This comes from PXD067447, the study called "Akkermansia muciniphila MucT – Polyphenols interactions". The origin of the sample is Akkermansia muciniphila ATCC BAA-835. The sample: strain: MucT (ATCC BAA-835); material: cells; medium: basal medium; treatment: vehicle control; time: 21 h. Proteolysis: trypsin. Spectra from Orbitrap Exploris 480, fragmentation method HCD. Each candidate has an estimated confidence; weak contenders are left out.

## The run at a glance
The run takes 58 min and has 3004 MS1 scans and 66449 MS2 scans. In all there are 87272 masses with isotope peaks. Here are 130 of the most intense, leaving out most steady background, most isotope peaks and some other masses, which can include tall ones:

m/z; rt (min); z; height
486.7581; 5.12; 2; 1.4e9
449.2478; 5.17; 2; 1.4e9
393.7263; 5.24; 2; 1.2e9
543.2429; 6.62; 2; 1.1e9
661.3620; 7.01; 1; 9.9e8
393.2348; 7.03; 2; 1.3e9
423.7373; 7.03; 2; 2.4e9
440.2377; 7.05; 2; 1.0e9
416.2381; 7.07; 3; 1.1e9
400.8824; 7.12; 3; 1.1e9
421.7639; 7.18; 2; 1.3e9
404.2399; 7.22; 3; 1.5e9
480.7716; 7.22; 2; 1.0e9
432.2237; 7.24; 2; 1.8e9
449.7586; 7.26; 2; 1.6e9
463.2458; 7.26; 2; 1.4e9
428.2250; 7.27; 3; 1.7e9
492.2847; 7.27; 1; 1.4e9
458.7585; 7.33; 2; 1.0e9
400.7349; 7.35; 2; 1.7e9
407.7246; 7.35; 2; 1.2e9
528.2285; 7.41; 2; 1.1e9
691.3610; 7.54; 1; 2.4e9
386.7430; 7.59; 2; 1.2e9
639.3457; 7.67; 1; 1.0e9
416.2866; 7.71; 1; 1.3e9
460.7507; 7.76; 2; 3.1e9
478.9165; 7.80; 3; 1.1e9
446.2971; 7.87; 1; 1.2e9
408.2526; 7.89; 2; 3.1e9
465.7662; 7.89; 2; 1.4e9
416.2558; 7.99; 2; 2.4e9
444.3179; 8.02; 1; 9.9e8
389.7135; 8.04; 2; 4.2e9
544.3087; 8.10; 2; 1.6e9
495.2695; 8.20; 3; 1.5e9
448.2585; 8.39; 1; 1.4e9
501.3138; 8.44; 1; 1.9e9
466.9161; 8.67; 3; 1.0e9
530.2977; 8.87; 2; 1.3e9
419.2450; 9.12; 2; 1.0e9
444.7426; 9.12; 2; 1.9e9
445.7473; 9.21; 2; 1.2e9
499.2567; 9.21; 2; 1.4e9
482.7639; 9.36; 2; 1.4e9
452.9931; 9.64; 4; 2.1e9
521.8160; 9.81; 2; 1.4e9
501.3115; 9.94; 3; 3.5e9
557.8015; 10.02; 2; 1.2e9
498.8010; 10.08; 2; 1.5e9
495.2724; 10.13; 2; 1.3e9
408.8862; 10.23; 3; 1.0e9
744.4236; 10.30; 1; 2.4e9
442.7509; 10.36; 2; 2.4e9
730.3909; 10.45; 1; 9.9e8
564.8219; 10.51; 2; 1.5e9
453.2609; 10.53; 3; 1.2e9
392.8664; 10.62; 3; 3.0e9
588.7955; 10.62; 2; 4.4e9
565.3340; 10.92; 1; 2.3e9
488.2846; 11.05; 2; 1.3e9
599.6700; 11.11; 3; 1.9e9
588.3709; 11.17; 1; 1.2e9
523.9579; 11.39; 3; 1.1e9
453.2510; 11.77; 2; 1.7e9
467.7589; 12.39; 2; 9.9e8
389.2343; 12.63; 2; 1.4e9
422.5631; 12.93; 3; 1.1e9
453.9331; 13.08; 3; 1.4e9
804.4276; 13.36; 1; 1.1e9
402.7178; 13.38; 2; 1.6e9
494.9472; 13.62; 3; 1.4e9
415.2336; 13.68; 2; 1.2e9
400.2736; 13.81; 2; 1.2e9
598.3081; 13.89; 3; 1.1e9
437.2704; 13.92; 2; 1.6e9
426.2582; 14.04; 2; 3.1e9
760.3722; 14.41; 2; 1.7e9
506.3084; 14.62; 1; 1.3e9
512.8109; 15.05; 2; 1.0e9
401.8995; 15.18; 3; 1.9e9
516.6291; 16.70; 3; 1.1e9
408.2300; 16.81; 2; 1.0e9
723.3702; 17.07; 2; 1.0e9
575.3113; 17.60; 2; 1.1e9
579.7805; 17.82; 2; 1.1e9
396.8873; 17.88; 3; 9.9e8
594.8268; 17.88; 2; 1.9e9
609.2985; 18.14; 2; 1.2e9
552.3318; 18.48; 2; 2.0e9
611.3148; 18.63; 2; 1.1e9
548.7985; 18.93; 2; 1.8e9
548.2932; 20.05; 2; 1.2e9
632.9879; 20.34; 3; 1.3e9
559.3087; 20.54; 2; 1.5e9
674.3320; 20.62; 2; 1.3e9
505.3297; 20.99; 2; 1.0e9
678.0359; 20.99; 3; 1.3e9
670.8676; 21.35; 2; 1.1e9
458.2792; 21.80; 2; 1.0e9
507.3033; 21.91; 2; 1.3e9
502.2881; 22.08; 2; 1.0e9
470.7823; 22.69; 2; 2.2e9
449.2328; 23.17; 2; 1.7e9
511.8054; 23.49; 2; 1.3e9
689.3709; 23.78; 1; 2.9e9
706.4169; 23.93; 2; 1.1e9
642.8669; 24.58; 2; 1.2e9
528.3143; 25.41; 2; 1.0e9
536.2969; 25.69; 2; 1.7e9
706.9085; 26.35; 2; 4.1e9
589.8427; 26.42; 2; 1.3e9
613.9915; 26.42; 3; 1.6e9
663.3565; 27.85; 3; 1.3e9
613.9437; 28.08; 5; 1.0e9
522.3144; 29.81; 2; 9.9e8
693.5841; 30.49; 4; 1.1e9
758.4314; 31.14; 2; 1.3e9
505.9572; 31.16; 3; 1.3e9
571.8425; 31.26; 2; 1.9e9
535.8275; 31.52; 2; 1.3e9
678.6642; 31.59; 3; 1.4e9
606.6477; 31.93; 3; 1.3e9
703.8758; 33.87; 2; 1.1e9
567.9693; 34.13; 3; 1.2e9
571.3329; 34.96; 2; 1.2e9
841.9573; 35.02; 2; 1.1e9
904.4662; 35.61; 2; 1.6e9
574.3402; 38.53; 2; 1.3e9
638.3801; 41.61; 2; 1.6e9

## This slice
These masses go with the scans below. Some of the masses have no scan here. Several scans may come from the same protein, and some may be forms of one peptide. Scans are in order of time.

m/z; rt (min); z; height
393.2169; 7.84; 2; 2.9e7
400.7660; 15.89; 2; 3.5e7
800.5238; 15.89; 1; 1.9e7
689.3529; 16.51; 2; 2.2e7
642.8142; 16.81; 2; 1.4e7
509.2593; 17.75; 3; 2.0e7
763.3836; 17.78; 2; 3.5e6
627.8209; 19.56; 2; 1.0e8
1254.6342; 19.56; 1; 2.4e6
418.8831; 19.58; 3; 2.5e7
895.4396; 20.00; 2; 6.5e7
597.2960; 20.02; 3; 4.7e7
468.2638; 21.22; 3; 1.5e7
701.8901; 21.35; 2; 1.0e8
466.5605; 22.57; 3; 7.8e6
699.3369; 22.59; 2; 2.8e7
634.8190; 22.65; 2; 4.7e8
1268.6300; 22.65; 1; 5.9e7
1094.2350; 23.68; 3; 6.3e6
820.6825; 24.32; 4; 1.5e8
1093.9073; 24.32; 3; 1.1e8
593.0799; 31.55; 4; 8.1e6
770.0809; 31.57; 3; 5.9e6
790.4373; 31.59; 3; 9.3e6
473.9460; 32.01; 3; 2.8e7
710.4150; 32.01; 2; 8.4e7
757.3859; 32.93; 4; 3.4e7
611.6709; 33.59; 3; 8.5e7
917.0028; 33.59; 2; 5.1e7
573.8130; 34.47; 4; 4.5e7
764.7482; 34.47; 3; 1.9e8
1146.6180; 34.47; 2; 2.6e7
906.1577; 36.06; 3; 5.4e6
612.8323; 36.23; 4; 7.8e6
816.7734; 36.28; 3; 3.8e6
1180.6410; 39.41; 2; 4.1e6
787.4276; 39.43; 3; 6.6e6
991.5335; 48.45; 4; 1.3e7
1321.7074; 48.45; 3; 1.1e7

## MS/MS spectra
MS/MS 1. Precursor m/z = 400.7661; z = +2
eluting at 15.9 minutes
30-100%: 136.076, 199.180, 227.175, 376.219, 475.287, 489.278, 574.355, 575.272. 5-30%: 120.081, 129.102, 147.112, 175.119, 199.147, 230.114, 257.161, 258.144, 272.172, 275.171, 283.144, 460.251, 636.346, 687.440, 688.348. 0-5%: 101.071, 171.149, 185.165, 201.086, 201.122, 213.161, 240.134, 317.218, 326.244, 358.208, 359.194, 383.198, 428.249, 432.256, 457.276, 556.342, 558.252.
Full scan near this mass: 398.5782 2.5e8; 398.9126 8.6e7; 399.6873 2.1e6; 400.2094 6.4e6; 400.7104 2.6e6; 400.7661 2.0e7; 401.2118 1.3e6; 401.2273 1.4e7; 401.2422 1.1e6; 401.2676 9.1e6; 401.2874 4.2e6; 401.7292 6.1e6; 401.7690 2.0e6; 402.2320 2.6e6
Identified fragments: [(147.112, "y1 +K"), (275.171, "y2 +Q"), (376.219, "y3 +T"), (475.287, "y4 +V"), (574.355, "y5 +V"), (687.440, "y6 +L"), (227.175, "b2 +LL"), (326.244, "b3 +V"), (129.102, "y1-H2O"), (257.161, "y2-H2O"), (258.144, "y2-NH3"), (358.208, "y3-H2O"), (359.194, "y3-NH3"), (457.276, "y4-H2O"), (556.342, "y5-H2O"), (199.180, "a2"), (185.165, "int. LV-CO"), (201.122, "int. VT"), (213.161, "int. LV"), (230.114, "int. TQ"), (428.249, "int. VVTQ"), (101.071, "imm(Q)")]
Candidates, best first:
#1 LLVVTQK - 99%
Source protein: TPR repeat-containing protein (Amuc_1776, B2UMN8)

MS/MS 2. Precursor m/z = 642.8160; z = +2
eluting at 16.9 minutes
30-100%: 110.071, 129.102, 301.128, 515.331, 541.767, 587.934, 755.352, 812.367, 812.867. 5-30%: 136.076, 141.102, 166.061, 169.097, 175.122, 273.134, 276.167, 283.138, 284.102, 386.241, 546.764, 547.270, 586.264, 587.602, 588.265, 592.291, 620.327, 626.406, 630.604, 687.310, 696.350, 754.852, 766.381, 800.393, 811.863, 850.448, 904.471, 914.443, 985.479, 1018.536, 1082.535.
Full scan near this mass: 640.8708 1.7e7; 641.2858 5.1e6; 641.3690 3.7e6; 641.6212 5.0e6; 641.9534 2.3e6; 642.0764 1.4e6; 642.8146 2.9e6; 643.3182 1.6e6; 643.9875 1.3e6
Identified fragments: [(175.122, "y1 +R"), (276.167, "y2 +T"), (586.264, "y4 +YM[+15.9949]"), (687.310, "y5 +T"), (800.393, "y6 +L"), (914.443, "y7 +N"), (985.479, "y8 +A"), (1082.535, "y9 +P"), (541.767, "y9 2+"), (592.291, "y10 2+ +T"), (1018.536, "y9-CH4SO"), (283.138, "int. PAN"), (136.076, "imm(Y)")]
Candidates, best first:
#1 TTPANLTYM[+15.9949]TR - 99%
Source protein: Uncharacterized protein (Amuc_0174, B2ULX4)

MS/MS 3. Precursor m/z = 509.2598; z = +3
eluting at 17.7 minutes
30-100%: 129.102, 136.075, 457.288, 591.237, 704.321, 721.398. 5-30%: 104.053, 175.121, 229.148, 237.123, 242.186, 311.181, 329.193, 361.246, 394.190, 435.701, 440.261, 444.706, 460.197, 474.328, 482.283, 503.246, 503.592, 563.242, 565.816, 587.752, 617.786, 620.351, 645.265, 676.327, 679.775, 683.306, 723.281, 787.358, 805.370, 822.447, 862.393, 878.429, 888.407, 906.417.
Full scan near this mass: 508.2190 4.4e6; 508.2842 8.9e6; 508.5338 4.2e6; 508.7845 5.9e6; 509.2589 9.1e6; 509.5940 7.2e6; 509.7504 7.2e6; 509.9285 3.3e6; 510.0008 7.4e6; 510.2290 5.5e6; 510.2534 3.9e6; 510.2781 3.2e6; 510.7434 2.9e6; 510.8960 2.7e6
Identified fragments: [(457.288, "y4"), (229.148, "y4 2+"), (620.351, "y5 +Y"), (721.398, "y6 +T"), (822.447, "y7 +T"), (460.197, "b4"), (591.237, "b5 +M"), (704.321, "b6 +L"), (805.370, "b7 +T"), (906.417, "b8 +T"), (129.102, "y1-H2O"), (440.261, "y4-NH3"), (787.358, "b7-H2O"), (888.407, "b8-H2O"), (444.706, "b8-H2O 2+"), (563.242, "a5"), (676.327, "a6"), (311.181, "int. PGR"), (104.053, "imm(M)"), (136.075, "imm(Y)")]
Candidates, best first:
#1 DRGMMLTTYPGRK - 99%
Source protein: Uncharacterized protein (Amuc_0174, B2ULX4)

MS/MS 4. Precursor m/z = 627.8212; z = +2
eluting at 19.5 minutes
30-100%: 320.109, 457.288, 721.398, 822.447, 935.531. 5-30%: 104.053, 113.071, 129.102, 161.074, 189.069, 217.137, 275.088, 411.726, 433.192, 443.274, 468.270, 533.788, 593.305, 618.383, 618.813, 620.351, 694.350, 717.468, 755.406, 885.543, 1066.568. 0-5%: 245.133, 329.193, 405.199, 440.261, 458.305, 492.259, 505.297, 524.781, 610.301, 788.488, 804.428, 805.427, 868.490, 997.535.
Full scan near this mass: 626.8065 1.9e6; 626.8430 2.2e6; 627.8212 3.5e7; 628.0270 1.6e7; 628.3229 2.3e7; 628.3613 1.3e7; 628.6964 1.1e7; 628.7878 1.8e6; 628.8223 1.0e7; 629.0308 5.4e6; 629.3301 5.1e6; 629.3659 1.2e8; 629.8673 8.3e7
Relative to scan 3, this peptide measures about 271.13 Da lighter. Shared peaks include scan 3's y4, y5, y6 and y7. Shifted by that mass: scan 3's b4 to 189.069 (b2 here), b5 to 320.109 (b3 here), b6 to 433.192 (b4 here).
Identified fragments: [(457.288, "y4"), (620.351, "y5 +Y"), (721.398, "y6 +T"), (822.447, "y7 +T"), (411.726, "y7 2+"), (935.531, "y8 +L"), (468.270, "y8 2+"), (1066.568, "y9 +M"), (533.788, "y9 2+"), (189.069, "b2 +GM"), (320.109, "b3 +M"), (433.192, "b4 +L"), (129.102, "y1-H2O"), (440.261, "y4-NH3"), (804.428, "y7-H2O"), (805.427, "y7-NH3"), (524.781, "y9-H2O 2+"), (161.074, "a2"), (405.199, "a4"), (618.813, "p-H2O 2+"), (217.137, "int. ML-CO"), (245.133, "int. ML"), (104.053, "imm(M)")]
Candidates, best first:
#1 GMMLTTYPGRK - 99%
Source protein: Uncharacterized protein (Amuc_0174, B2ULX4)
Likely also present: VGVDQKGAIEPAVLEKTK/3 at m/z 628.03, with y4 505.297, y5 618.383, b8 755.406, y7 788.488, b9 868.490, y8 885.543, b10 997.535

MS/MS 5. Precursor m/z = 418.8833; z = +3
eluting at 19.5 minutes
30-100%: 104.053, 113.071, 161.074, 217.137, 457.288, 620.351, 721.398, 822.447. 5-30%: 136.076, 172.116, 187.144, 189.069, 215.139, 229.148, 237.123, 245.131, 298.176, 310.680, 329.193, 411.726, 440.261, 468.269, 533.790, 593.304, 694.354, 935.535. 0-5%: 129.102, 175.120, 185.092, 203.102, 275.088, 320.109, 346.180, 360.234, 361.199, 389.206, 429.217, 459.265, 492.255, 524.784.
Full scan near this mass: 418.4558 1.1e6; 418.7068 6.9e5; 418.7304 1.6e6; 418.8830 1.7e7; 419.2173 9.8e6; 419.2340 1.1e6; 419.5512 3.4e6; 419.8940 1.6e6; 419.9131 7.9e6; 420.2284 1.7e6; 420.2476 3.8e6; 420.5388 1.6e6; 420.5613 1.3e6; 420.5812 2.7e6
Same neutral mass as scan 4, at another charge and at about the same time. The peaks in common include that scan's y4, y5, y6, y7, y7 2+, y8, y8 2+ and y9 2+.
Identified fragments: [(360.234, "y3 +GRK"), (457.288, "y4 +P"), (229.148, "y4 2+"), (620.351, "y5 +Y"), (310.680, "y5 2+"), (721.398, "y6 +T"), (361.199, "y6 2+"), (822.447, "y7 +T"), (411.726, "y7 2+"), (935.535, "y8 +L"), (468.269, "y8 2+"), (533.790, "y9 2+ +M"), (189.069, "b2 +GM"), (320.109, "b3 +M"), (129.102, "y1-H2O"), (440.261, "y4-NH3"), (459.265, "y8-H2O 2+"), (524.784, "y9-H2O 2+"), (161.074, "a2"), (185.092, "int. TT-H2O"), (187.144, "int. LT-CO"), (203.102, "int. TT"), (215.139, "int. LT"), (217.137, "int. ML-CO"), (245.131, "int. ML"), (346.180, "int. MLT"), (104.053, "imm(M)"), (136.076, "imm(Y)")]
Candidates, best first:
#1 GMMLTTYPGRK - 99%
Source protein: Uncharacterized protein (Amuc_0174, B2ULX4)

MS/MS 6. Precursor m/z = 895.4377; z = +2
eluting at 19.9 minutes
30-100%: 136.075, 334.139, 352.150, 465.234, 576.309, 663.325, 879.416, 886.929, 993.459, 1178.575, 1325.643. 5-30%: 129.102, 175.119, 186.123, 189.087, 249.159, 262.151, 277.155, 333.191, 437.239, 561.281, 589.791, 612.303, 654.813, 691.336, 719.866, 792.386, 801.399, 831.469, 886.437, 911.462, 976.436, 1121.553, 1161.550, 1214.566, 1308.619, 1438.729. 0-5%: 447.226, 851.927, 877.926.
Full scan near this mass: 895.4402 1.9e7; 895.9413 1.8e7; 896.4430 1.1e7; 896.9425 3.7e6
Identified fragments: [(175.119, "y1 +R"), (262.151, "y2 +S"), (576.309, "y5 +SNI"), (691.336, "y6 +D"), (792.386, "y7 +T"), (879.416, "y8 +S"), (993.459, "y9 +N"), (1121.553, "y10 +K"), (561.281, "y10 2+"), (1178.575, "y11 +G"), (589.791, "y11 2+"), (1325.643, "y12 +F"), (663.325, "y12 2+"), (1438.729, "y13 +I"), (719.866, "y13 2+"), (801.399, "y14 2+ +Y"), (851.927, "y15 2+ +T"), (189.087, "b2 +ST"), (352.150, "b3 +Y"), (465.234, "b4 +I"), (612.303, "b5 +F"), (911.462, "b8 +GKN"), (1214.566, "b11 +STD"), (976.436, "y9-NH3"), (1161.550, "y11-NH3"), (1308.619, "y12-NH3"), (654.813, "y12-NH3 2+"), (334.139, "b3-H2O"), (447.226, "b4-H2O"), (437.239, "a4"), (886.437, "p-H2O 2+"), (886.929, "p-NH3 2+"), (186.123, "int. GK"), (249.159, "int. YI-CO"), (277.155, "int. YI"), (333.191, "int. FGK"), (136.075, "imm(Y)")]
Candidates, best first:
#1 STYIFGKNSTDSNISR - 99%
Source protein: Uncharacterized protein (Amuc_0174, B2ULX4)

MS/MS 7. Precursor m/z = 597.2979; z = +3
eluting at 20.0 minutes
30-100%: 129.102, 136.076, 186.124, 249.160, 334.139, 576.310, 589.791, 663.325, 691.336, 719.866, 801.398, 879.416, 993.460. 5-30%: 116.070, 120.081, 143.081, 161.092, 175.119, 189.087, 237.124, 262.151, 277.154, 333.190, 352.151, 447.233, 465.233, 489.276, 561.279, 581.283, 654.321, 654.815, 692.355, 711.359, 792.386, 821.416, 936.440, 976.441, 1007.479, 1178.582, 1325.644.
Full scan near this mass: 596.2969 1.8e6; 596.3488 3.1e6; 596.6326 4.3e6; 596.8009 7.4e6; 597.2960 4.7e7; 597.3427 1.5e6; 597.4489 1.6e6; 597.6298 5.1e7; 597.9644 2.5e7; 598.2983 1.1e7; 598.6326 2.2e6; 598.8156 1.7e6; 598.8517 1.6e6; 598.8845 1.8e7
Same neutral mass as scan 6, at another charge and at about the same time. The peaks in common include scan 6's y9, y10 2+, y11, y11 2+, y12, y12 2+, y13 2+ and y14 2+.
Identified fragments: [(175.119, "y1 +R"), (262.151, "y2 +S"), (489.276, "y4 +NI"), (576.310, "y5 +S"), (691.336, "y6 +D"), (792.386, "y7 +T"), (879.416, "y8 +S"), (993.460, "y9 +N"), (561.279, "y10 2+ +K"), (1178.582, "y11 +G"), (589.791, "y11 2+"), (1325.644, "y12 +F"), (663.325, "y12 2+"), (719.866, "y13 2+ +I"), (801.398, "y14 2+ +Y"), (189.087, "b2 +ST"), (352.151, "b3 +Y"), (465.233, "b4 +I"), (976.441, "y9-NH3"), (581.283, "y11-NH3 2+"), (654.321, "y12-H2O 2+"), (654.815, "y12-NH3 2+"), (711.359, "y13-NH3 2+"), (334.139, "b3-H2O"), (447.233, "b8-H2O 2+"), (161.092, "a2"), (186.124, "int. GK"), (249.160, "int. YI-CO"), (277.154, "int. YI"), (333.190, "int. FGK"), (120.081, "imm(F)"), (136.076, "imm(Y)")]
Candidates, best first:
#1 STYIFGKNSTDSNISR - 99%
Source protein: Uncharacterized protein (Amuc_0174, B2ULX4)

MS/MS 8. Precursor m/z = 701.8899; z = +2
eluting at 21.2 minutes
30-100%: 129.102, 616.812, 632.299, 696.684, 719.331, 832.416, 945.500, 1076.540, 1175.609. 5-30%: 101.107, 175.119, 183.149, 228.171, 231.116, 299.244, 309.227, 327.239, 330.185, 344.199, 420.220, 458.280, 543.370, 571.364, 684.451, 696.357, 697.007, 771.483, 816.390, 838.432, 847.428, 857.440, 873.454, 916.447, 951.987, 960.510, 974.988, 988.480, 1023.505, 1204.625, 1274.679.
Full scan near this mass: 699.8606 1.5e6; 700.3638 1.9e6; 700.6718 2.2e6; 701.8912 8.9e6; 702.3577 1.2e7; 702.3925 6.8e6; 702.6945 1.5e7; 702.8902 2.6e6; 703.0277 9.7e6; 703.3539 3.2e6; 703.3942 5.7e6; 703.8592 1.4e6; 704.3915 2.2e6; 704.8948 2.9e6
Identified fragments: [(175.119, "y1 +R"), (420.220, "y4 +STG"), (632.299, "y6 +PD"), (719.331, "y7 +S"), (832.416, "y8 +I"), (945.500, "y9 +I"), (1076.540, "y10 +M"), (1175.609, "y11 +V"), (1274.679, "y12 +V"), (228.171, "b2 +KV"), (327.239, "b3 +V"), (458.280, "b4 +M"), (571.364, "b5 +I"), (684.451, "b6 +I"), (771.483, "b7 +S"), (309.227, "b3-H2O"), (101.107, "a1"), (299.244, "a3"), (543.370, "a5"), (231.116, "int. VM"), (330.185, "int. VVM"), (344.199, "int. VMI")]
Candidates, best first:
#1 KVVMIISPDSTGR - 99%
Source protein: Uncharacterized protein (Amuc_0174, B2ULX4)

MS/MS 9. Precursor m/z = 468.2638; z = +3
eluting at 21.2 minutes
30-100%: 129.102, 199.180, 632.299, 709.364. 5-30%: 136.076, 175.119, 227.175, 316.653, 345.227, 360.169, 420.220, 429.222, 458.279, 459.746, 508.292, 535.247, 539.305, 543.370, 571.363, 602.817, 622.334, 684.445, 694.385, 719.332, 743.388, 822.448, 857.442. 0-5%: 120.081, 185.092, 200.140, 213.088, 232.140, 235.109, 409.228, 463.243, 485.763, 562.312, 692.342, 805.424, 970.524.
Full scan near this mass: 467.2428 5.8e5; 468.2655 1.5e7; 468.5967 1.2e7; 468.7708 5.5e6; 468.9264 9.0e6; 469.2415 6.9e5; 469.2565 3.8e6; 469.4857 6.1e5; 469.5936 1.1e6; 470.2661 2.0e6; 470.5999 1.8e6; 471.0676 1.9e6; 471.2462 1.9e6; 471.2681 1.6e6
Same neutral mass as scan 8, in a different charge state and at about the same time. Recurring here: that scan's b4, b5, b6, y1, y4, y6 and y7.
Identified fragments: [(175.119, "y1 +R"), (232.140, "y2 +G"), (420.220, "y4 +ST"), (535.247, "y5 +D"), (632.299, "y6 +P"), (316.653, "y6 2+"), (719.332, "y7 +S"), (360.169, "y7 2+"), (458.279, "b4"), (571.363, "b5 +I"), (684.445, "b6 +I"), (543.370, "a5")]
Candidates, best first:
#1 KVVMIISPDSTGR - 99%
Source protein: Uncharacterized protein (Amuc_0174, B2ULX4)
Likely also present: ILSNYGIR/2 at m/z 468.26, with b2 227.175, y3 345.227, y5 622.334, y6 709.364, y7 822.448

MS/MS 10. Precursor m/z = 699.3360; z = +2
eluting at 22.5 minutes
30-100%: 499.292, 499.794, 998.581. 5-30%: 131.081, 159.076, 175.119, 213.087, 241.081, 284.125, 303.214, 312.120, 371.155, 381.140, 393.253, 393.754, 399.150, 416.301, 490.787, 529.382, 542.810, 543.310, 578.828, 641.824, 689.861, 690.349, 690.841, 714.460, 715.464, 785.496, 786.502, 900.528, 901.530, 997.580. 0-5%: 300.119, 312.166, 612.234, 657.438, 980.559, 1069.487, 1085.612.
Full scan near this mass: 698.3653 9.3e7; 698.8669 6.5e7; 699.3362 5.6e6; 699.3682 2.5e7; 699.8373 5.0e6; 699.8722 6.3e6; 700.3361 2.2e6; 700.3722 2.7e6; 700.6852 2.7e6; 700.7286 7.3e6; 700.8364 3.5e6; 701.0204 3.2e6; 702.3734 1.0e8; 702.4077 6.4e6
Identified fragments: [(175.119, "y1 +R"), (641.824, "y11 2+"), (1069.487, "b9"), (312.166, "y3-NH3")]
Candidates, best first:
#1 DRGMMLTTYPGR - 90%
Source protein: Uncharacterized protein (Amuc_0174, B2ULX4)

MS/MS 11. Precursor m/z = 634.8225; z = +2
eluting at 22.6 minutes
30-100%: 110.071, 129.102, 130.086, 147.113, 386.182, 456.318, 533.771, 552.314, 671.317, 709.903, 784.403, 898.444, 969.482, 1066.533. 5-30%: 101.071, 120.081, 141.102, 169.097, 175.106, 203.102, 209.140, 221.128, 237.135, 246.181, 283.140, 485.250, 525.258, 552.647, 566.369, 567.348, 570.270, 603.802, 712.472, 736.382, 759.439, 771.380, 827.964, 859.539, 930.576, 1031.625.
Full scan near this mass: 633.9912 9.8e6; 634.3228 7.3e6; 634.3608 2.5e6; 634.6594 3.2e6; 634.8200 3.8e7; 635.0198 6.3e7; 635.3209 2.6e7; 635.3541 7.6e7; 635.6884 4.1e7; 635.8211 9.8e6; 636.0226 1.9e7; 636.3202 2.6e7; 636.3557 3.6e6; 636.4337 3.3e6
Relative to scan 2, this peptide measures about 15.99 Da lighter. Shifted by that mass: scan 2's y4 to 570.270, y5 to 671.317, y6 to 784.403, y7 to 898.444, y8 to 969.482.
Identified fragments: [(570.270, "y4"), (671.317, "y5 +T"), (784.403, "y6 +L"), (898.444, "y7 +N"), (969.482, "y8 +A"), (1066.533, "y9 +P"), (533.771, "y9 2+"), (203.102, "b2 +TT"), (525.258, "y9-NH3 2+"), (175.106, "a2"), (141.102, "int. PA-CO"), (169.097, "int. PA"), (283.140, "int. PAN")]
Candidates, best first:
#1 TTPANLTYMTR - 99%
Source protein: Uncharacterized protein (Amuc_0174, B2ULX4)
Likely also present: TFHVGGTATTAFKQPIVK/3 at m/z 635.02, with y1 147.113, y2 246.181, b3 386.182, y4 456.318, b4 485.250, y6 712.472, b8 771.380, y7 859.539, y8 930.576, y9 1031.625

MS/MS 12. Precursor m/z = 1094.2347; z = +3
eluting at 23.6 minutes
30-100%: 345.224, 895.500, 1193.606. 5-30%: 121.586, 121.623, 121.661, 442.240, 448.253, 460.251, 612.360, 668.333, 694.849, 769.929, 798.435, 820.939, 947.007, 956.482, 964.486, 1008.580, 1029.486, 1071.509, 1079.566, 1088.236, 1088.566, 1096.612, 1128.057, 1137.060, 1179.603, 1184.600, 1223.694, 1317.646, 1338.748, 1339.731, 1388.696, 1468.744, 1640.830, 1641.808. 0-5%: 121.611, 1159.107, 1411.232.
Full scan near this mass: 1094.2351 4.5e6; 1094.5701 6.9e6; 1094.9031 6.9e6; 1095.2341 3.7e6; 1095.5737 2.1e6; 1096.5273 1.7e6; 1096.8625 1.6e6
Identified fragments: [(345.224, "y3 +GIR"), (460.251, "y4 +N[+0.9840]"), (798.435, "y8"), (895.500, "y9 +P"), (448.253, "y9 2+"), (1008.580, "y10 +L"), (1223.694, "y12 +KS"), (612.360, "y12 2+"), (1338.748, "y13 +D"), (769.929, "y15 2+ +TV"), (947.007, "y19 2+"), (1159.107, "y24 2+"), (442.240, "b4"), (668.333, "b6 +PE"), (964.486, "b9 +PAQ"), (1317.646, "b13"), (1388.696, "b14 +A"), (694.849, "b14 2+"), (1029.486, "b21 2+"), (1137.060, "b23 2+ +KS"), (1193.606, "b24 2+ +L"), (1411.232, "b29 2+"), (1468.744, "b30 2+ +N[+0.9840]"), (1128.057, "b23-H2O 2+"), (1184.600, "b24-H2O 2+"), (1088.236, "p-H2O 3+"), (1088.566, "p-NH3 3+")]
Candidates, best first:
#1 TPSRPEPAQPAANAPAADTVDKSLPPAAVN[+0.9840]GIR - 90%
Source protein: Uncharacterized protein (Amuc_0174, B2ULX4)

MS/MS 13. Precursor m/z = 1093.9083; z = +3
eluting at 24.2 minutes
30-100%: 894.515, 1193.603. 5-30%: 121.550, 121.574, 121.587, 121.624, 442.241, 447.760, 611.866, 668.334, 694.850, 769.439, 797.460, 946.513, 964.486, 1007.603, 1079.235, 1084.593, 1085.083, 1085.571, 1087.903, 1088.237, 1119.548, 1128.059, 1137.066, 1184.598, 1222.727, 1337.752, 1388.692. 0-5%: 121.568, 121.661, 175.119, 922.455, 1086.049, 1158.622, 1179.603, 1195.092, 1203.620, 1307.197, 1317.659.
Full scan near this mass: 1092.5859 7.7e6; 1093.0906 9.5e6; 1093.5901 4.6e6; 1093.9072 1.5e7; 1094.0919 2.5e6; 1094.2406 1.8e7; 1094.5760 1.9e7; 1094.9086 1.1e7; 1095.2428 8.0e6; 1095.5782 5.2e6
Compared with scan 12, the neutral mass is about 0.98 Da lighter. The peaks in common include that scan's b4, b6, b9, b13, b14, b14 2+, b23 2+ and b24 2+. Moved by the same mass, divided by the ion's charge: that scan's y8 to 797.460, y9 to 894.515, y9 2+ to 447.760, y10 to 1007.603, y12 to 1222.727.
Identified fragments: [(175.119, "y1 +R"), (797.460, "y8"), (894.515, "y9 +P"), (447.760, "y9 2+"), (1007.603, "y10 +L"), (1222.727, "y12 +KS"), (611.866, "y12 2+"), (1337.752, "y13 +D"), (769.439, "y15 2+ +TV"), (946.513, "y19 2+"), (1158.622, "y24 2+"), (442.241, "b4"), (668.334, "b6 +PE"), (964.486, "b9 +PAQ"), (1203.620, "b12 +PAA"), (1317.659, "b13 +N"), (1388.692, "b14 +A"), (694.850, "b14 2+"), (922.455, "b19 2+"), (1137.066, "b23 2+"), (1193.603, "b24 2+ +L"), (1128.059, "b23-H2O 2+"), (1184.598, "b24-H2O 2+"), (1087.903, "p-H2O 3+"), (1088.237, "p-NH3 3+")]
Candidates, best first:
#1 TPSRPEPAQPAANAPAADTVDKSLPPAAVNGIR - 90%
Source protein: Uncharacterized protein (Amuc_0174, B2ULX4)

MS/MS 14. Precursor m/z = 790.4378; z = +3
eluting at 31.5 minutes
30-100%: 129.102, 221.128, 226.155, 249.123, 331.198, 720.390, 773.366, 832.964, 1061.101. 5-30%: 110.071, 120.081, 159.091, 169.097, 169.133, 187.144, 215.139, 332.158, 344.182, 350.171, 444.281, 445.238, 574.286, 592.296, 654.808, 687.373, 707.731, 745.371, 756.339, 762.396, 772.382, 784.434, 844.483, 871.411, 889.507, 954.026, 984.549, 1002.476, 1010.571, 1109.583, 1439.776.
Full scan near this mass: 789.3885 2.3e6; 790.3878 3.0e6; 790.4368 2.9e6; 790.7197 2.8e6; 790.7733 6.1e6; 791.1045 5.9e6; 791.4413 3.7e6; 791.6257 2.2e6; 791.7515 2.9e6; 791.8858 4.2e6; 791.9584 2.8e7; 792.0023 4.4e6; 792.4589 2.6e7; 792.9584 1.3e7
Identified fragments: [(331.198, "y3 +PSK"), (444.281, "y4 +L"), (844.483, "y8"), (1439.776, "y14"), (720.390, "y14 2+"), (784.434, "y15 2+ +K"), (832.964, "y16 2+ +P"), (889.507, "y17 2+ +L"), (954.026, "y18 2+ +E"), (1010.571, "y19 2+ +L"), (1061.101, "y20 2+ +T"), (707.731, "y20 3+"), (249.123, "b2 +TF"), (350.171, "b3 +T"), (592.296, "b5 +LE"), (129.102, "y1-H2O"), (332.158, "b3-H2O"), (574.286, "b5-H2O"), (687.373, "b6-H2O"), (221.128, "a2"), (187.144, "int. TL-CO"), (215.139, "int. TL"), (226.155, "int. PK"), (344.182, "int. TLE"), (120.081, "imm(F)")]
Candidates, best first:
#1 TFTLELPKPPSGEKSAIELPSK - 90%
Source protein: Uncharacterized protein (Amuc_0174, B2ULX4)

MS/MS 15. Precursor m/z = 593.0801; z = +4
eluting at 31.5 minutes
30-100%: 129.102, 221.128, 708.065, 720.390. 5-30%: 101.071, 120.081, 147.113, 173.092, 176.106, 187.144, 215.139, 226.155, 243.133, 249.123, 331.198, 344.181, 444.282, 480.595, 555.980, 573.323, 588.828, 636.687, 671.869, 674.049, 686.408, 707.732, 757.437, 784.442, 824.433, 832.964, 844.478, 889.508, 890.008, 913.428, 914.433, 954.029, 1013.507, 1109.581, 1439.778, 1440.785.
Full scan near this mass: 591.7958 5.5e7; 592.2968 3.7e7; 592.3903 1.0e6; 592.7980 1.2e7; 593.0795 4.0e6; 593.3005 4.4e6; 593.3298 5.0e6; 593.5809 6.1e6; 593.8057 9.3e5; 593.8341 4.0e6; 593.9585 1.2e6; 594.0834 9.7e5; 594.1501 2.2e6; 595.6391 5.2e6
The same neutral mass as scan 14, in a different charge state and at about the same time. Shared peaks include that scan's y8, y14, y14 2+, y15 2+, y16 2+, y17 2+, y18 2+ and y20 3+.
Identified fragments: [(147.113, "y1 +K"), (331.198, "y3 +PS"), (444.282, "y4 +L"), (573.323, "y5 +E"), (686.408, "y6 +I"), (844.478, "y8 +SA"), (671.869, "y13 2+"), (1439.778, "y14 +P"), (720.390, "y14 2+"), (480.595, "y14 3+"), (784.442, "y15 2+ +K"), (832.964, "y16 2+ +P"), (889.508, "y17 2+ +L"), (954.029, "y18 2+ +E"), (674.049, "y19 3+ +L"), (707.732, "y20 3+ +T"), (249.123, "b2 +TF"), (129.102, "y1-H2O"), (221.128, "a2"), (588.828, "p-NH3 4+"), (187.144, "int. TL-CO"), (215.139, "int. TL"), (226.155, "int. PK"), (243.133, "int. LE"), (344.181, "int. TLE"), (120.081, "imm(F)"), (708.065, "y20 3+ isotope"), (890.008, "y17 2+ isotope"), (1440.785, "y14 isotope")]
Candidates, best first:
#1 TFTLELPKPPSGEKSAIELPSK - 99%
Source protein: Uncharacterized protein (Amuc_0174, B2ULX4)

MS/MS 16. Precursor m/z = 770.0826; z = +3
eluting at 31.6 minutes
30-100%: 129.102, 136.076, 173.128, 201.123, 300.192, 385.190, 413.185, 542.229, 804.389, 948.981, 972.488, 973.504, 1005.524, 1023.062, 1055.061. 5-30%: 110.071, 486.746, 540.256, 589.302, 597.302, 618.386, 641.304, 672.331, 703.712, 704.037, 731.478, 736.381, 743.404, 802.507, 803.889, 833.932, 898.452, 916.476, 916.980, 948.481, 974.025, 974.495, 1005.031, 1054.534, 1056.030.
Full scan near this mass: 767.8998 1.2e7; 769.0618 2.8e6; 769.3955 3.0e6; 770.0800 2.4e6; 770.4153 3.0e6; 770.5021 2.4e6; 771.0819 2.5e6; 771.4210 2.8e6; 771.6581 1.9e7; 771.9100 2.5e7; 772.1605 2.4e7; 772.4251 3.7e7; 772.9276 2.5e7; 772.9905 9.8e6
Identified fragments: [(948.481, "y17 2+"), (1005.031, "y18 2+ +L"), (201.123, "b2 +TV"), (300.192, "b3 +V"), (129.102, "y1-H2O"), (916.476, "y17-CH4SO 2+"), (173.128, "a2"), (916.980, "y17-CH4SO 2+ isotope")]
Candidates, best first:
#1 TVVLTELM[+15.9949]IFKERPGAASSDK - 60%
Source protein: Uncharacterized protein (Amuc_0174, B2ULX4), if the peptide is right

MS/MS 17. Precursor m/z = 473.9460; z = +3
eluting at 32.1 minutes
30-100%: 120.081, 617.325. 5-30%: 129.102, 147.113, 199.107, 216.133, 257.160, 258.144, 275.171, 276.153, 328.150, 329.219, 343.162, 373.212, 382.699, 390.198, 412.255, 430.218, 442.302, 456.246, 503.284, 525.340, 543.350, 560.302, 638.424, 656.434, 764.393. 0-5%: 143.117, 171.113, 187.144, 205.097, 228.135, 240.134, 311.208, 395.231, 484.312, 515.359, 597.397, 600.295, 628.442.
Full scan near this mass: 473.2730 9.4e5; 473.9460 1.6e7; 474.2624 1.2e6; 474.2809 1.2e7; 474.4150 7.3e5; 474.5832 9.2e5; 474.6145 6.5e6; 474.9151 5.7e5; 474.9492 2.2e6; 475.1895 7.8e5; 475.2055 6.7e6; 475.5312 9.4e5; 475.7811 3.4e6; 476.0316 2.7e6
Identified fragments: [(147.113, "y1 +K"), (275.171, "y2 +Q"), (390.198, "y3 +D"), (503.284, "y4 +L"), (560.302, "y5 +G"), (617.325, "y6 +G"), (764.393, "y7 +F"), (382.699, "y7 2+"), (216.133, "b2 +SK"), (329.219, "b3 +I"), (442.302, "b4 +I"), (543.350, "b5 +T"), (656.434, "b6 +L"), (129.102, "y1-H2O"), (257.160, "y2-H2O"), (258.144, "y2-NH3"), (600.295, "y6-NH3"), (199.107, "b2-NH3"), (311.208, "b3-H2O"), (525.340, "b5-H2O"), (638.424, "b6-H2O"), (628.442, "a6"), (143.117, "int. GL-CO"), (171.113, "int. GL"), (205.097, "int. FG"), (228.135, "int. GGL"), (343.162, "int. GGLD"), (120.081, "imm(F)")]
Candidates, best first:
#1 SKIITLFGGLDQK - 99%
Source protein: Uncharacterized protein (Amuc_0174, B2ULX4)

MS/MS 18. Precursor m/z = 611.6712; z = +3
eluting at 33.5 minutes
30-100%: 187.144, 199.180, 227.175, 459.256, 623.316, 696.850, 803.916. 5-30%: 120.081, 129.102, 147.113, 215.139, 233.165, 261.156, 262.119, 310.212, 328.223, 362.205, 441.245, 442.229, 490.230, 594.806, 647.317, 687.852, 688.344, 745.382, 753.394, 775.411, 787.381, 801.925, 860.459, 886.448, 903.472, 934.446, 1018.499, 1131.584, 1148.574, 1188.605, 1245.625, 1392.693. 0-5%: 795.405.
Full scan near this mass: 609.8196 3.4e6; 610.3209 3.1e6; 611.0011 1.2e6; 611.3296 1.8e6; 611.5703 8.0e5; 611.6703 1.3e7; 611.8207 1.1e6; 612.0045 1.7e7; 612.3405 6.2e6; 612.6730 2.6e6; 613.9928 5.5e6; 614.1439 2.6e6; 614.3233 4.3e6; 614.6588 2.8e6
Identified fragments: [(147.113, "y1 +K"), (261.156, "y2 +N"), (362.205, "y3 +T"), (459.256, "y4 +P"), (647.317, "y6 +GM"), (775.411, "y7 +K"), (903.472, "y8 +Q"), (1018.499, "y9 +D"), (1131.584, "y10 +L"), (1188.605, "y11 +G"), (594.806, "y11 2+"), (1245.625, "y12 +G"), (623.316, "y12 2+"), (1392.693, "y13 +F"), (696.850, "y13 2+"), (753.394, "y14 2+ +L"), (803.916, "y15 2+ +T"), (860.459, "y16 2+ +I"), (227.175, "b2 +II"), (328.223, "b3 +T"), (129.102, "y1-H2O"), (441.245, "y4-H2O"), (442.229, "y4-NH3"), (886.448, "y8-NH3"), (687.852, "y13-H2O 2+"), (795.405, "y15-NH3 2+"), (310.212, "b3-H2O"), (199.180, "a2"), (187.144, "int. IT-CO"), (215.139, "int. IT"), (262.119, "int. FGG"), (120.081, "imm(F)")]
Candidates, best first:
#1 IITLFGGLDQKGMPTNK - 99%
Source protein: Uncharacterized protein (Amuc_0174, B2ULX4)

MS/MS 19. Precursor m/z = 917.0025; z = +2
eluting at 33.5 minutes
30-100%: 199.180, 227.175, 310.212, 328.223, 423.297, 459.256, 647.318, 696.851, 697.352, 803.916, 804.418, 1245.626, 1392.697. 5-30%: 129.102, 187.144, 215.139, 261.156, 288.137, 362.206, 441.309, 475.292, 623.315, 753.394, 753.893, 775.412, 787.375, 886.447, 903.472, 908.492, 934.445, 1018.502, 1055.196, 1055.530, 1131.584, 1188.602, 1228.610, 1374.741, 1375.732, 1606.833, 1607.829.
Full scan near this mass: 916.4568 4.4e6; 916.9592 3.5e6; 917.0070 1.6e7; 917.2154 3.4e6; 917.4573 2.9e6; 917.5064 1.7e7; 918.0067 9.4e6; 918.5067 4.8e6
Same neutral mass as scan 18, at another charge and at about the same time. The peaks in common include scan 18's y10, y11, y12, y12 2+, y13, y13 2+, y14 2+ and y15 2+.
Identified fragments: [(261.156, "y2 +NK"), (362.206, "y3 +T"), (459.256, "y4 +P"), (647.318, "y6 +GM"), (775.412, "y7 +K"), (903.472, "y8 +Q"), (1018.502, "y9 +D"), (1131.584, "y10 +L"), (1188.602, "y11 +G"), (1245.626, "y12 +G"), (623.315, "y12 2+"), (1392.697, "y13 +F"), (696.851, "y13 2+"), (753.394, "y14 2+ +L"), (1606.833, "y15 +T"), (803.916, "y15 2+"), (227.175, "b2 +II"), (328.223, "b3 +T"), (441.309, "b4 +L"), (1374.741, "b13"), (129.102, "y1-H2O"), (886.447, "y8-NH3"), (1228.610, "y12-NH3"), (310.212, "b3-H2O"), (423.297, "b4-H2O"), (199.180, "a2"), (908.492, "p-NH3 2+"), (187.144, "int. IT-CO"), (215.139, "int. IT"), (475.292, "int. ITLF"), (697.352, "y13 2+ isotope"), (753.893, "y14 2+ isotope"), (804.418, "y15 2+ isotope"), (1607.829, "y15 isotope")]
Candidates, best first:
#1 IITLFGGLDQKGMPTNK - 99%
Source protein: Uncharacterized protein (Amuc_0174, B2ULX4)

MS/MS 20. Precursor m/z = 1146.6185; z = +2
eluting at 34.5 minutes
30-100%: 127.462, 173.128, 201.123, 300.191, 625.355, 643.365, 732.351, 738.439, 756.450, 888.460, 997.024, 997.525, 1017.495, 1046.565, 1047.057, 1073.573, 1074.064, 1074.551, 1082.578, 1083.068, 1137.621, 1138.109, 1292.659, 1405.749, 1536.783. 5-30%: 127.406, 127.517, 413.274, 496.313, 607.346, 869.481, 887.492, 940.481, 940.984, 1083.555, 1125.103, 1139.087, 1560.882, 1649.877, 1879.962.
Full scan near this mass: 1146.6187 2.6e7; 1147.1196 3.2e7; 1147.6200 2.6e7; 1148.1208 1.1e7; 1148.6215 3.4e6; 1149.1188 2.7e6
Identified fragments: [(732.351, "y8"), (888.460, "y9 +R"), (1017.495, "y10 +E"), (1292.659, "y12 +FK"), (1405.749, "y13 +I"), (1536.783, "y14 +M"), (1649.877, "y15 +L"), (1879.962, "y17 +TE"), (940.481, "y17 2+"), (997.024, "y18 2+ +L"), (1046.565, "y19 2+ +V"), (201.123, "b2 +TV"), (300.191, "b3 +V"), (413.274, "b4 +L"), (643.365, "b6 +TE"), (756.450, "b7 +L"), (887.492, "b8 +M"), (1560.882, "b13"), (1073.573, "b20 2+"), (496.313, "b5-H2O"), (625.355, "b6-H2O"), (738.439, "b7-H2O"), (869.481, "b8-H2O"), (173.128, "a2"), (1137.621, "p-H2O 2+"), (1138.109, "p-NH3 2+"), (940.984, "y17 2+ isotope"), (997.525, "y18 2+ isotope"), (1047.057, "y19 2+ isotope")]
Candidates, best first:
#1 TVVLTELMIFKERPGAASSDK - 99%
Source protein: Uncharacterized protein (Amuc_0174, B2ULX4)

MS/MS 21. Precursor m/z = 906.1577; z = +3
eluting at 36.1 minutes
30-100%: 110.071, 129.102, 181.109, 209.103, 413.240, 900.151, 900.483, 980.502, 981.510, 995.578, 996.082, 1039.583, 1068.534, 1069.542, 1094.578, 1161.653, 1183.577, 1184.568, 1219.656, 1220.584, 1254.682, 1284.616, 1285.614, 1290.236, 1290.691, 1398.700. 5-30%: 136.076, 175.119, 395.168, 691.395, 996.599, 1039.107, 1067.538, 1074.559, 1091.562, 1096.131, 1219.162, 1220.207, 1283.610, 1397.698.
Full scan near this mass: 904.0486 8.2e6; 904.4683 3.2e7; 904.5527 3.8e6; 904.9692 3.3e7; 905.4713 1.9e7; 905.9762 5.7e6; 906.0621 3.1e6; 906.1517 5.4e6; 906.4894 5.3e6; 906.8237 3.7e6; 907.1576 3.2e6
Identified fragments: [(175.119, "y1 +R"), (691.395, "y12 2+"), (1039.107, "y19 2+"), (1096.131, "y20 2+ +N"), (1161.653, "y21 2+ +M"), (1219.162, "y22 2+ +D"), (1254.682, "y23 2+ +A"), (209.103, "b2 +HA"), (395.168, "b4 +AD"), (980.502, "b19 2+"), (181.109, "a2"), (900.151, "p-H2O 3+"), (900.483, "p-NH3 3+"), (110.071, "imm(H)"), (1219.656, "y22 2+ isotope")]
Candidates, best first:
#1 HAADMNSPALITLPESTPLILRAER - 90%
Source protein: TPR repeat-containing protein (Amuc_1776, B2UMN8)

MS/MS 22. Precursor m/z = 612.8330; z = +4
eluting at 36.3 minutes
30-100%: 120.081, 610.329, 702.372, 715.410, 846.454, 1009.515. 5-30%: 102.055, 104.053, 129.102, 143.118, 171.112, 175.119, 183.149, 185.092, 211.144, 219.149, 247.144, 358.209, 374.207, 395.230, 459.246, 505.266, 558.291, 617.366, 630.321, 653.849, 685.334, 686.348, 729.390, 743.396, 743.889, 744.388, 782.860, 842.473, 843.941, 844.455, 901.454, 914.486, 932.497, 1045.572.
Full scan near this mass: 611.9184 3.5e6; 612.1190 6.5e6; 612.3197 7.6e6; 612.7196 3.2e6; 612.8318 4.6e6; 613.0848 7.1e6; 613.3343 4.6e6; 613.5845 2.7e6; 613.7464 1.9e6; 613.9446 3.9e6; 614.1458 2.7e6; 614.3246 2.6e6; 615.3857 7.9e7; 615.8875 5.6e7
Identified fragments: [(175.119, "y1 +R"), (715.410, "y6"), (358.209, "y6 2+"), (846.454, "y7 +M"), (1009.515, "y8 +Y"), (610.329, "y10 2+ +PI"), (653.849, "y11 2+ +S"), (702.372, "y12 2+ +P"), (247.144, "b2 +FV"), (617.366, "b5 +LKE"), (932.497, "b8 +PMS"), (1045.572, "b9 +L"), (914.486, "b8-H2O"), (219.149, "a2"), (183.149, "int. LP-CO"), (185.092, "int. PS"), (211.144, "int. LP"), (374.207, "int. PIY"), (395.230, "int. LPSP"), (558.291, "int. PSPIY"), (102.055, "imm(E)"), (104.053, "imm(M)"), (120.081, "imm(F)")]
Candidates, best first:
#1 FVLKEPMSLPSPIYMPIDSKR - 99%
Source protein: Uncharacterized protein (Amuc_0174, B2ULX4)

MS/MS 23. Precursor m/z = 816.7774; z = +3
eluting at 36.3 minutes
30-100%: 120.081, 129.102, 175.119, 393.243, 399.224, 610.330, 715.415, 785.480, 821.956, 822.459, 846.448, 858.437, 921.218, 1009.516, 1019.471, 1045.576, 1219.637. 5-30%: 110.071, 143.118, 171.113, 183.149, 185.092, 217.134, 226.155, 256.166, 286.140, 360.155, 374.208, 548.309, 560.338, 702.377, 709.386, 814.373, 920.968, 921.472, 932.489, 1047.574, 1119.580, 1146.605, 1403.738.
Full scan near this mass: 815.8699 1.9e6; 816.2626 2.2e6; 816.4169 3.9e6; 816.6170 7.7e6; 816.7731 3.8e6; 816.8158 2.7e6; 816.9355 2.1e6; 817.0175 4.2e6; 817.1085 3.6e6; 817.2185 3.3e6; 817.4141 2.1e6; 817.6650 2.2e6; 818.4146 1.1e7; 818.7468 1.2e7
Same neutral mass as scan 22, in a different charge state and at about the same time. Recurring here: scan 22's b8, b9, y1, y6, y7, y8, y10 2+ and y12 2+.
Identified fragments: [(175.119, "y1 +R"), (715.415, "y6"), (846.448, "y7 +M"), (1009.516, "y8 +Y"), (1219.637, "y10 +PI"), (610.330, "y10 2+"), (1403.738, "y12 +PS"), (702.377, "y12 2+"), (932.489, "b8"), (1045.576, "b9 +L"), (858.437, "b15-H2O 2+"), (374.208, "int. PIY"), (120.081, "imm(F)")]
Candidates, best first:
#1 FVLKEPMSLPSPIYMPIDSKR - 90%
Source protein: Uncharacterized protein (Amuc_0174, B2ULX4)

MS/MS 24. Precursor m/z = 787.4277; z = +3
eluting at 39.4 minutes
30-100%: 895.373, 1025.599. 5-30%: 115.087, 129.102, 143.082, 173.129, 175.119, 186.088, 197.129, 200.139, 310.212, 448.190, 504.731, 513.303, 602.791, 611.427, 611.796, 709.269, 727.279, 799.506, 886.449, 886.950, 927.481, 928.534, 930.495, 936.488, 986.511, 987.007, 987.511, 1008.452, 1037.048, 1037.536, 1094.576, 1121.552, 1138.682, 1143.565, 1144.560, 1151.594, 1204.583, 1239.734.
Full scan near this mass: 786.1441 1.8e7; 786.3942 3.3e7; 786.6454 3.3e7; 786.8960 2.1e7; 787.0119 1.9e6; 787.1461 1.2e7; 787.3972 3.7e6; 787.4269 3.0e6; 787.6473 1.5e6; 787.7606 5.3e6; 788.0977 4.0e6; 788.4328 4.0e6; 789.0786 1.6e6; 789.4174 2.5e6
Identified fragments: [(175.119, "y1 +R"), (611.427, "y5"), (799.506, "y7 +ST"), (928.534, "y8 +E"), (1025.599, "y9 +P"), (513.303, "y9 2+"), (1138.682, "y10 +L"), (1239.734, "y11 +T"), (727.279, "b7"), (895.373, "b9 +PA"), (448.190, "b9 2+"), (1008.452, "b10 +L"), (504.731, "b10 2+"), (1121.552, "b11 +I"), (611.796, "b12 2+ +T"), (1037.048, "b20 2+"), (709.269, "b7-H2O"), (1204.583, "b12-H2O"), (602.791, "b12-H2O 2+"), (115.087, "int. AA-CO"), (143.082, "int. AA")]
Candidates, best first:
#1 HAADMNSPALITLPESTPLILR - 99%
Source protein: TPR repeat-containing protein (Amuc_1776, B2UMN8)

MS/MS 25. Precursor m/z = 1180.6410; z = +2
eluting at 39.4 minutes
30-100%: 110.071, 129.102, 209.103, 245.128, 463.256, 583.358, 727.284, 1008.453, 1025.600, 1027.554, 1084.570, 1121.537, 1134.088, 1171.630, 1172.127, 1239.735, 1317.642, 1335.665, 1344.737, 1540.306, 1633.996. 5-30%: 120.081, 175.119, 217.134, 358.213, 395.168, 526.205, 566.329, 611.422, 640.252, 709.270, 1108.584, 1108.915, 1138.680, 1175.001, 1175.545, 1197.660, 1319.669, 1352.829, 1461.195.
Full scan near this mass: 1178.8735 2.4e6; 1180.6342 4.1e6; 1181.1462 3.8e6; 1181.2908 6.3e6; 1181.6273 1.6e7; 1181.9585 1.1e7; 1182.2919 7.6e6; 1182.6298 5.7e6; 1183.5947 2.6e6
The same neutral mass as scan 24, at another charge and at about the same time. Recurring here: scan 24's b7, b10, b11, y1, y5, y9, y10 and y11.
Identified fragments: [(175.119, "y1 +R"), (611.422, "y5"), (1025.600, "y9"), (1138.680, "y10 +L"), (1239.735, "y11 +T"), (1352.829, "y12 +I"), (1633.996, "y15 +PAL"), (209.103, "b2 +HA"), (395.168, "b4 +AD"), (526.205, "b5 +M"), (640.252, "b6 +N"), (727.284, "b7 +S"), (1008.453, "b10 +PAL"), (1121.537, "b11 +I"), (1335.665, "b13 +TL"), (709.270, "b7-H2O"), (1317.642, "b13-H2O"), (1084.570, "b21-H2O 2+"), (1171.630, "p-H2O 2+"), (1172.127, "p-NH3 2+"), (110.071, "imm(H)")]
Candidates, best first:
#1 HAADMNSPALITLPESTPLILR - 99%
Source protein: TPR repeat-containing protein (Amuc_1776, B2UMN8)
Likely also present: KVLNQPATTMIFPGHGPYTNVKNELLTNPFIS/3 at m/z 1181.28, with y4 463.256, b5 583.358, b11 1197.660, b12 1344.737

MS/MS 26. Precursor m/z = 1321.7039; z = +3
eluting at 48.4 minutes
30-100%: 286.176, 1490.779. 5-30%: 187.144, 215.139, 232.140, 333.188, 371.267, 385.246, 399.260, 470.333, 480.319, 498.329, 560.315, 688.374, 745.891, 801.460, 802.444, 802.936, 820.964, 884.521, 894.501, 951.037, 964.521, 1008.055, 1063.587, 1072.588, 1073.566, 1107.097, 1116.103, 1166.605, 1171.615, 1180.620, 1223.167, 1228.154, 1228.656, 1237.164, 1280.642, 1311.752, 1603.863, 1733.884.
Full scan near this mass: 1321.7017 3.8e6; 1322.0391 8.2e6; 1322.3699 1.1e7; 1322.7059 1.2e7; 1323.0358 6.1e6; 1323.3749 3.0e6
Identified fragments: [(232.140, "y2 +GR"), (333.188, "y3 +T"), (560.315, "y5 +NL"), (688.374, "y6 +Q"), (801.460, "y7 +I"), (964.521, "y8 +Y"), (1063.587, "y9 +V"), (1166.605, "y10 +C"), (1280.642, "y11 +N"), (1490.779, "y13 +PL"), (745.891, "y13 2+"), (1603.863, "y14 +L"), (215.139, "b2 +TL"), (286.176, "b3 +A"), (399.260, "b4 +L"), (498.329, "b5 +V"), (884.521, "b9"), (1311.752, "b13"), (820.964, "b16 2+ +TLD"), (894.501, "b17 2+ +F"), (951.037, "b18 2+ +I"), (1008.055, "b19 2+ +N"), (1072.588, "b20 2+ +E"), (1116.103, "b21 2+ +S"), (1180.620, "b22 2+ +E"), (1237.164, "b23 2+ +L"), (480.319, "b5-H2O"), (1107.097, "b21-H2O 2+"), (1171.615, "b22-H2O 2+"), (1228.154, "b23-H2O 2+"), (1228.656, "b23-NH3 2+"), (187.144, "a2"), (371.267, "a4"), (470.333, "a5")]
Candidates, best first:
#1 TLALVGKNSKGELTLDFINESELPLNCVYIQNLTGR - 99%
Source protein: Uncharacterized protein (Amuc_0174, B2ULX4)

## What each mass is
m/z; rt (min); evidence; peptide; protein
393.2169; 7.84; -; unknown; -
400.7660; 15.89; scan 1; LLVVTQK; TPR repeat-containing protein (B2UMN8)
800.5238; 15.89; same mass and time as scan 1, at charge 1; LLVVTQK; TPR repeat-containing protein (B2UMN8)
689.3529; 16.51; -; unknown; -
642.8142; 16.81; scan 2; TTPANLTYM[+15.9949]TR; Uncharacterized protein (B2ULX4)
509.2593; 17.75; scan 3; DRGMMLTTYPGRK; Uncharacterized protein (B2ULX4)
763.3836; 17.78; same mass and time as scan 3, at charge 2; DRGMMLTTYPGRK; Uncharacterized protein (B2ULX4)
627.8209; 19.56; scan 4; GMMLTTYPGRK; Uncharacterized protein (B2ULX4)
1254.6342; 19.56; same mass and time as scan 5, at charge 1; GMMLTTYPGRK; Uncharacterized protein (B2ULX4)
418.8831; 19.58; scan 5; GMMLTTYPGRK; Uncharacterized protein (B2ULX4)
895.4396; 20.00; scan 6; STYIFGKNSTDSNISR; Uncharacterized protein (B2ULX4)
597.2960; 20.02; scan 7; STYIFGKNSTDSNISR; Uncharacterized protein (B2ULX4)
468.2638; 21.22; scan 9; KVVMIISPDSTGR; Uncharacterized protein (B2ULX4)
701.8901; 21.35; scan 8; KVVMIISPDSTGR; Uncharacterized protein (B2ULX4)
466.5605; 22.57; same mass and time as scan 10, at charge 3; DRGMMLTTYPGR; Uncharacterized protein (B2ULX4)
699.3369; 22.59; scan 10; DRGMMLTTYPGR; Uncharacterized protein (B2ULX4)
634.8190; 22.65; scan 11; TTPANLTYMTR; Uncharacterized protein (B2ULX4)
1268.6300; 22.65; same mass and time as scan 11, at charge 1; TTPANLTYMTR; Uncharacterized protein (B2ULX4)
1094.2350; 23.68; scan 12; TPSRPEPAQPAANAPAADTVDKSLPPAAVN[+0.9840]GIR; Uncharacterized protein (B2ULX4)
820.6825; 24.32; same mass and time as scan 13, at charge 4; TPSRPEPAQPAANAPAADTVDKSLPPAAVNGIR; Uncharacterized protein (B2ULX4)
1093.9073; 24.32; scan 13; TPSRPEPAQPAANAPAADTVDKSLPPAAVNGIR; Uncharacterized protein (B2ULX4)
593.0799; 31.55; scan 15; TFTLELPKPPSGEKSAIELPSK; Uncharacterized protein (B2ULX4)
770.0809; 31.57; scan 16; TVVLTELM[+15.9949]IFKERPGAASSDK (uncertain); Uncharacterized protein (B2ULX4), if the peptide is right
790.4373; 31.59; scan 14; TFTLELPKPPSGEKSAIELPSK; Uncharacterized protein (B2ULX4)
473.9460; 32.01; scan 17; SKIITLFGGLDQK; Uncharacterized protein (B2ULX4)
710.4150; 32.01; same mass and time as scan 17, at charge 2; SKIITLFGGLDQK; Uncharacterized protein (B2ULX4)
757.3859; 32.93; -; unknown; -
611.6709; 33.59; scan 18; IITLFGGLDQKGMPTNK; Uncharacterized protein (B2ULX4)
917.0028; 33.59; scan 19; IITLFGGLDQKGMPTNK; Uncharacterized protein (B2ULX4)
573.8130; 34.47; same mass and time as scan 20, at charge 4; TVVLTELMIFKERPGAASSDK; Uncharacterized protein (B2ULX4)
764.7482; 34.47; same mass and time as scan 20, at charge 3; TVVLTELMIFKERPGAASSDK; Uncharacterized protein (B2ULX4)
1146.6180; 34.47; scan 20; TVVLTELMIFKERPGAASSDK; Uncharacterized protein (B2ULX4)
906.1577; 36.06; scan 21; HAADMNSPALITLPESTPLILRAER; TPR repeat-containing protein (B2UMN8)
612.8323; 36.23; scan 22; FVLKEPMSLPSPIYMPIDSKR; Uncharacterized protein (B2ULX4)
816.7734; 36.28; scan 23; FVLKEPMSLPSPIYMPIDSKR; Uncharacterized protein (B2ULX4)
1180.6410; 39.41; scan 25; HAADMNSPALITLPESTPLILR; TPR repeat-containing protein (B2UMN8)
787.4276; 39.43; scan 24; HAADMNSPALITLPESTPLILR; TPR repeat-containing protein (B2UMN8)
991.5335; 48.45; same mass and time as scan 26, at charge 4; TLALVGKNSKGELTLDFINESELPLNCVYIQNLTGR; Uncharacterized protein (B2ULX4)
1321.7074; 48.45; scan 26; TLALVGKNSKGELTLDFINESELPLNCVYIQNLTGR; Uncharacterized protein (B2ULX4)

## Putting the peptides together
- Scans 1, 21, 24 and 25: 3 peptides of TPR repeat-containing protein (Amuc_1776, B2UMN8). These scans cover residues 745-751 and 756-780 of its 804 residues.
- Scans 2, 3, 4, 5, 6, 7, 8, 9, 10, 11, 12, 13, 14, 15, 17, 18, 19, 20, 22, 23 and 26: 13 peptides of Uncharacterized protein (Amuc_0174, B2ULX4). These scans cover residues 40-93, 113-131, 145-229 and 240-285 of its 285 residues. Scan 16 may belong here too.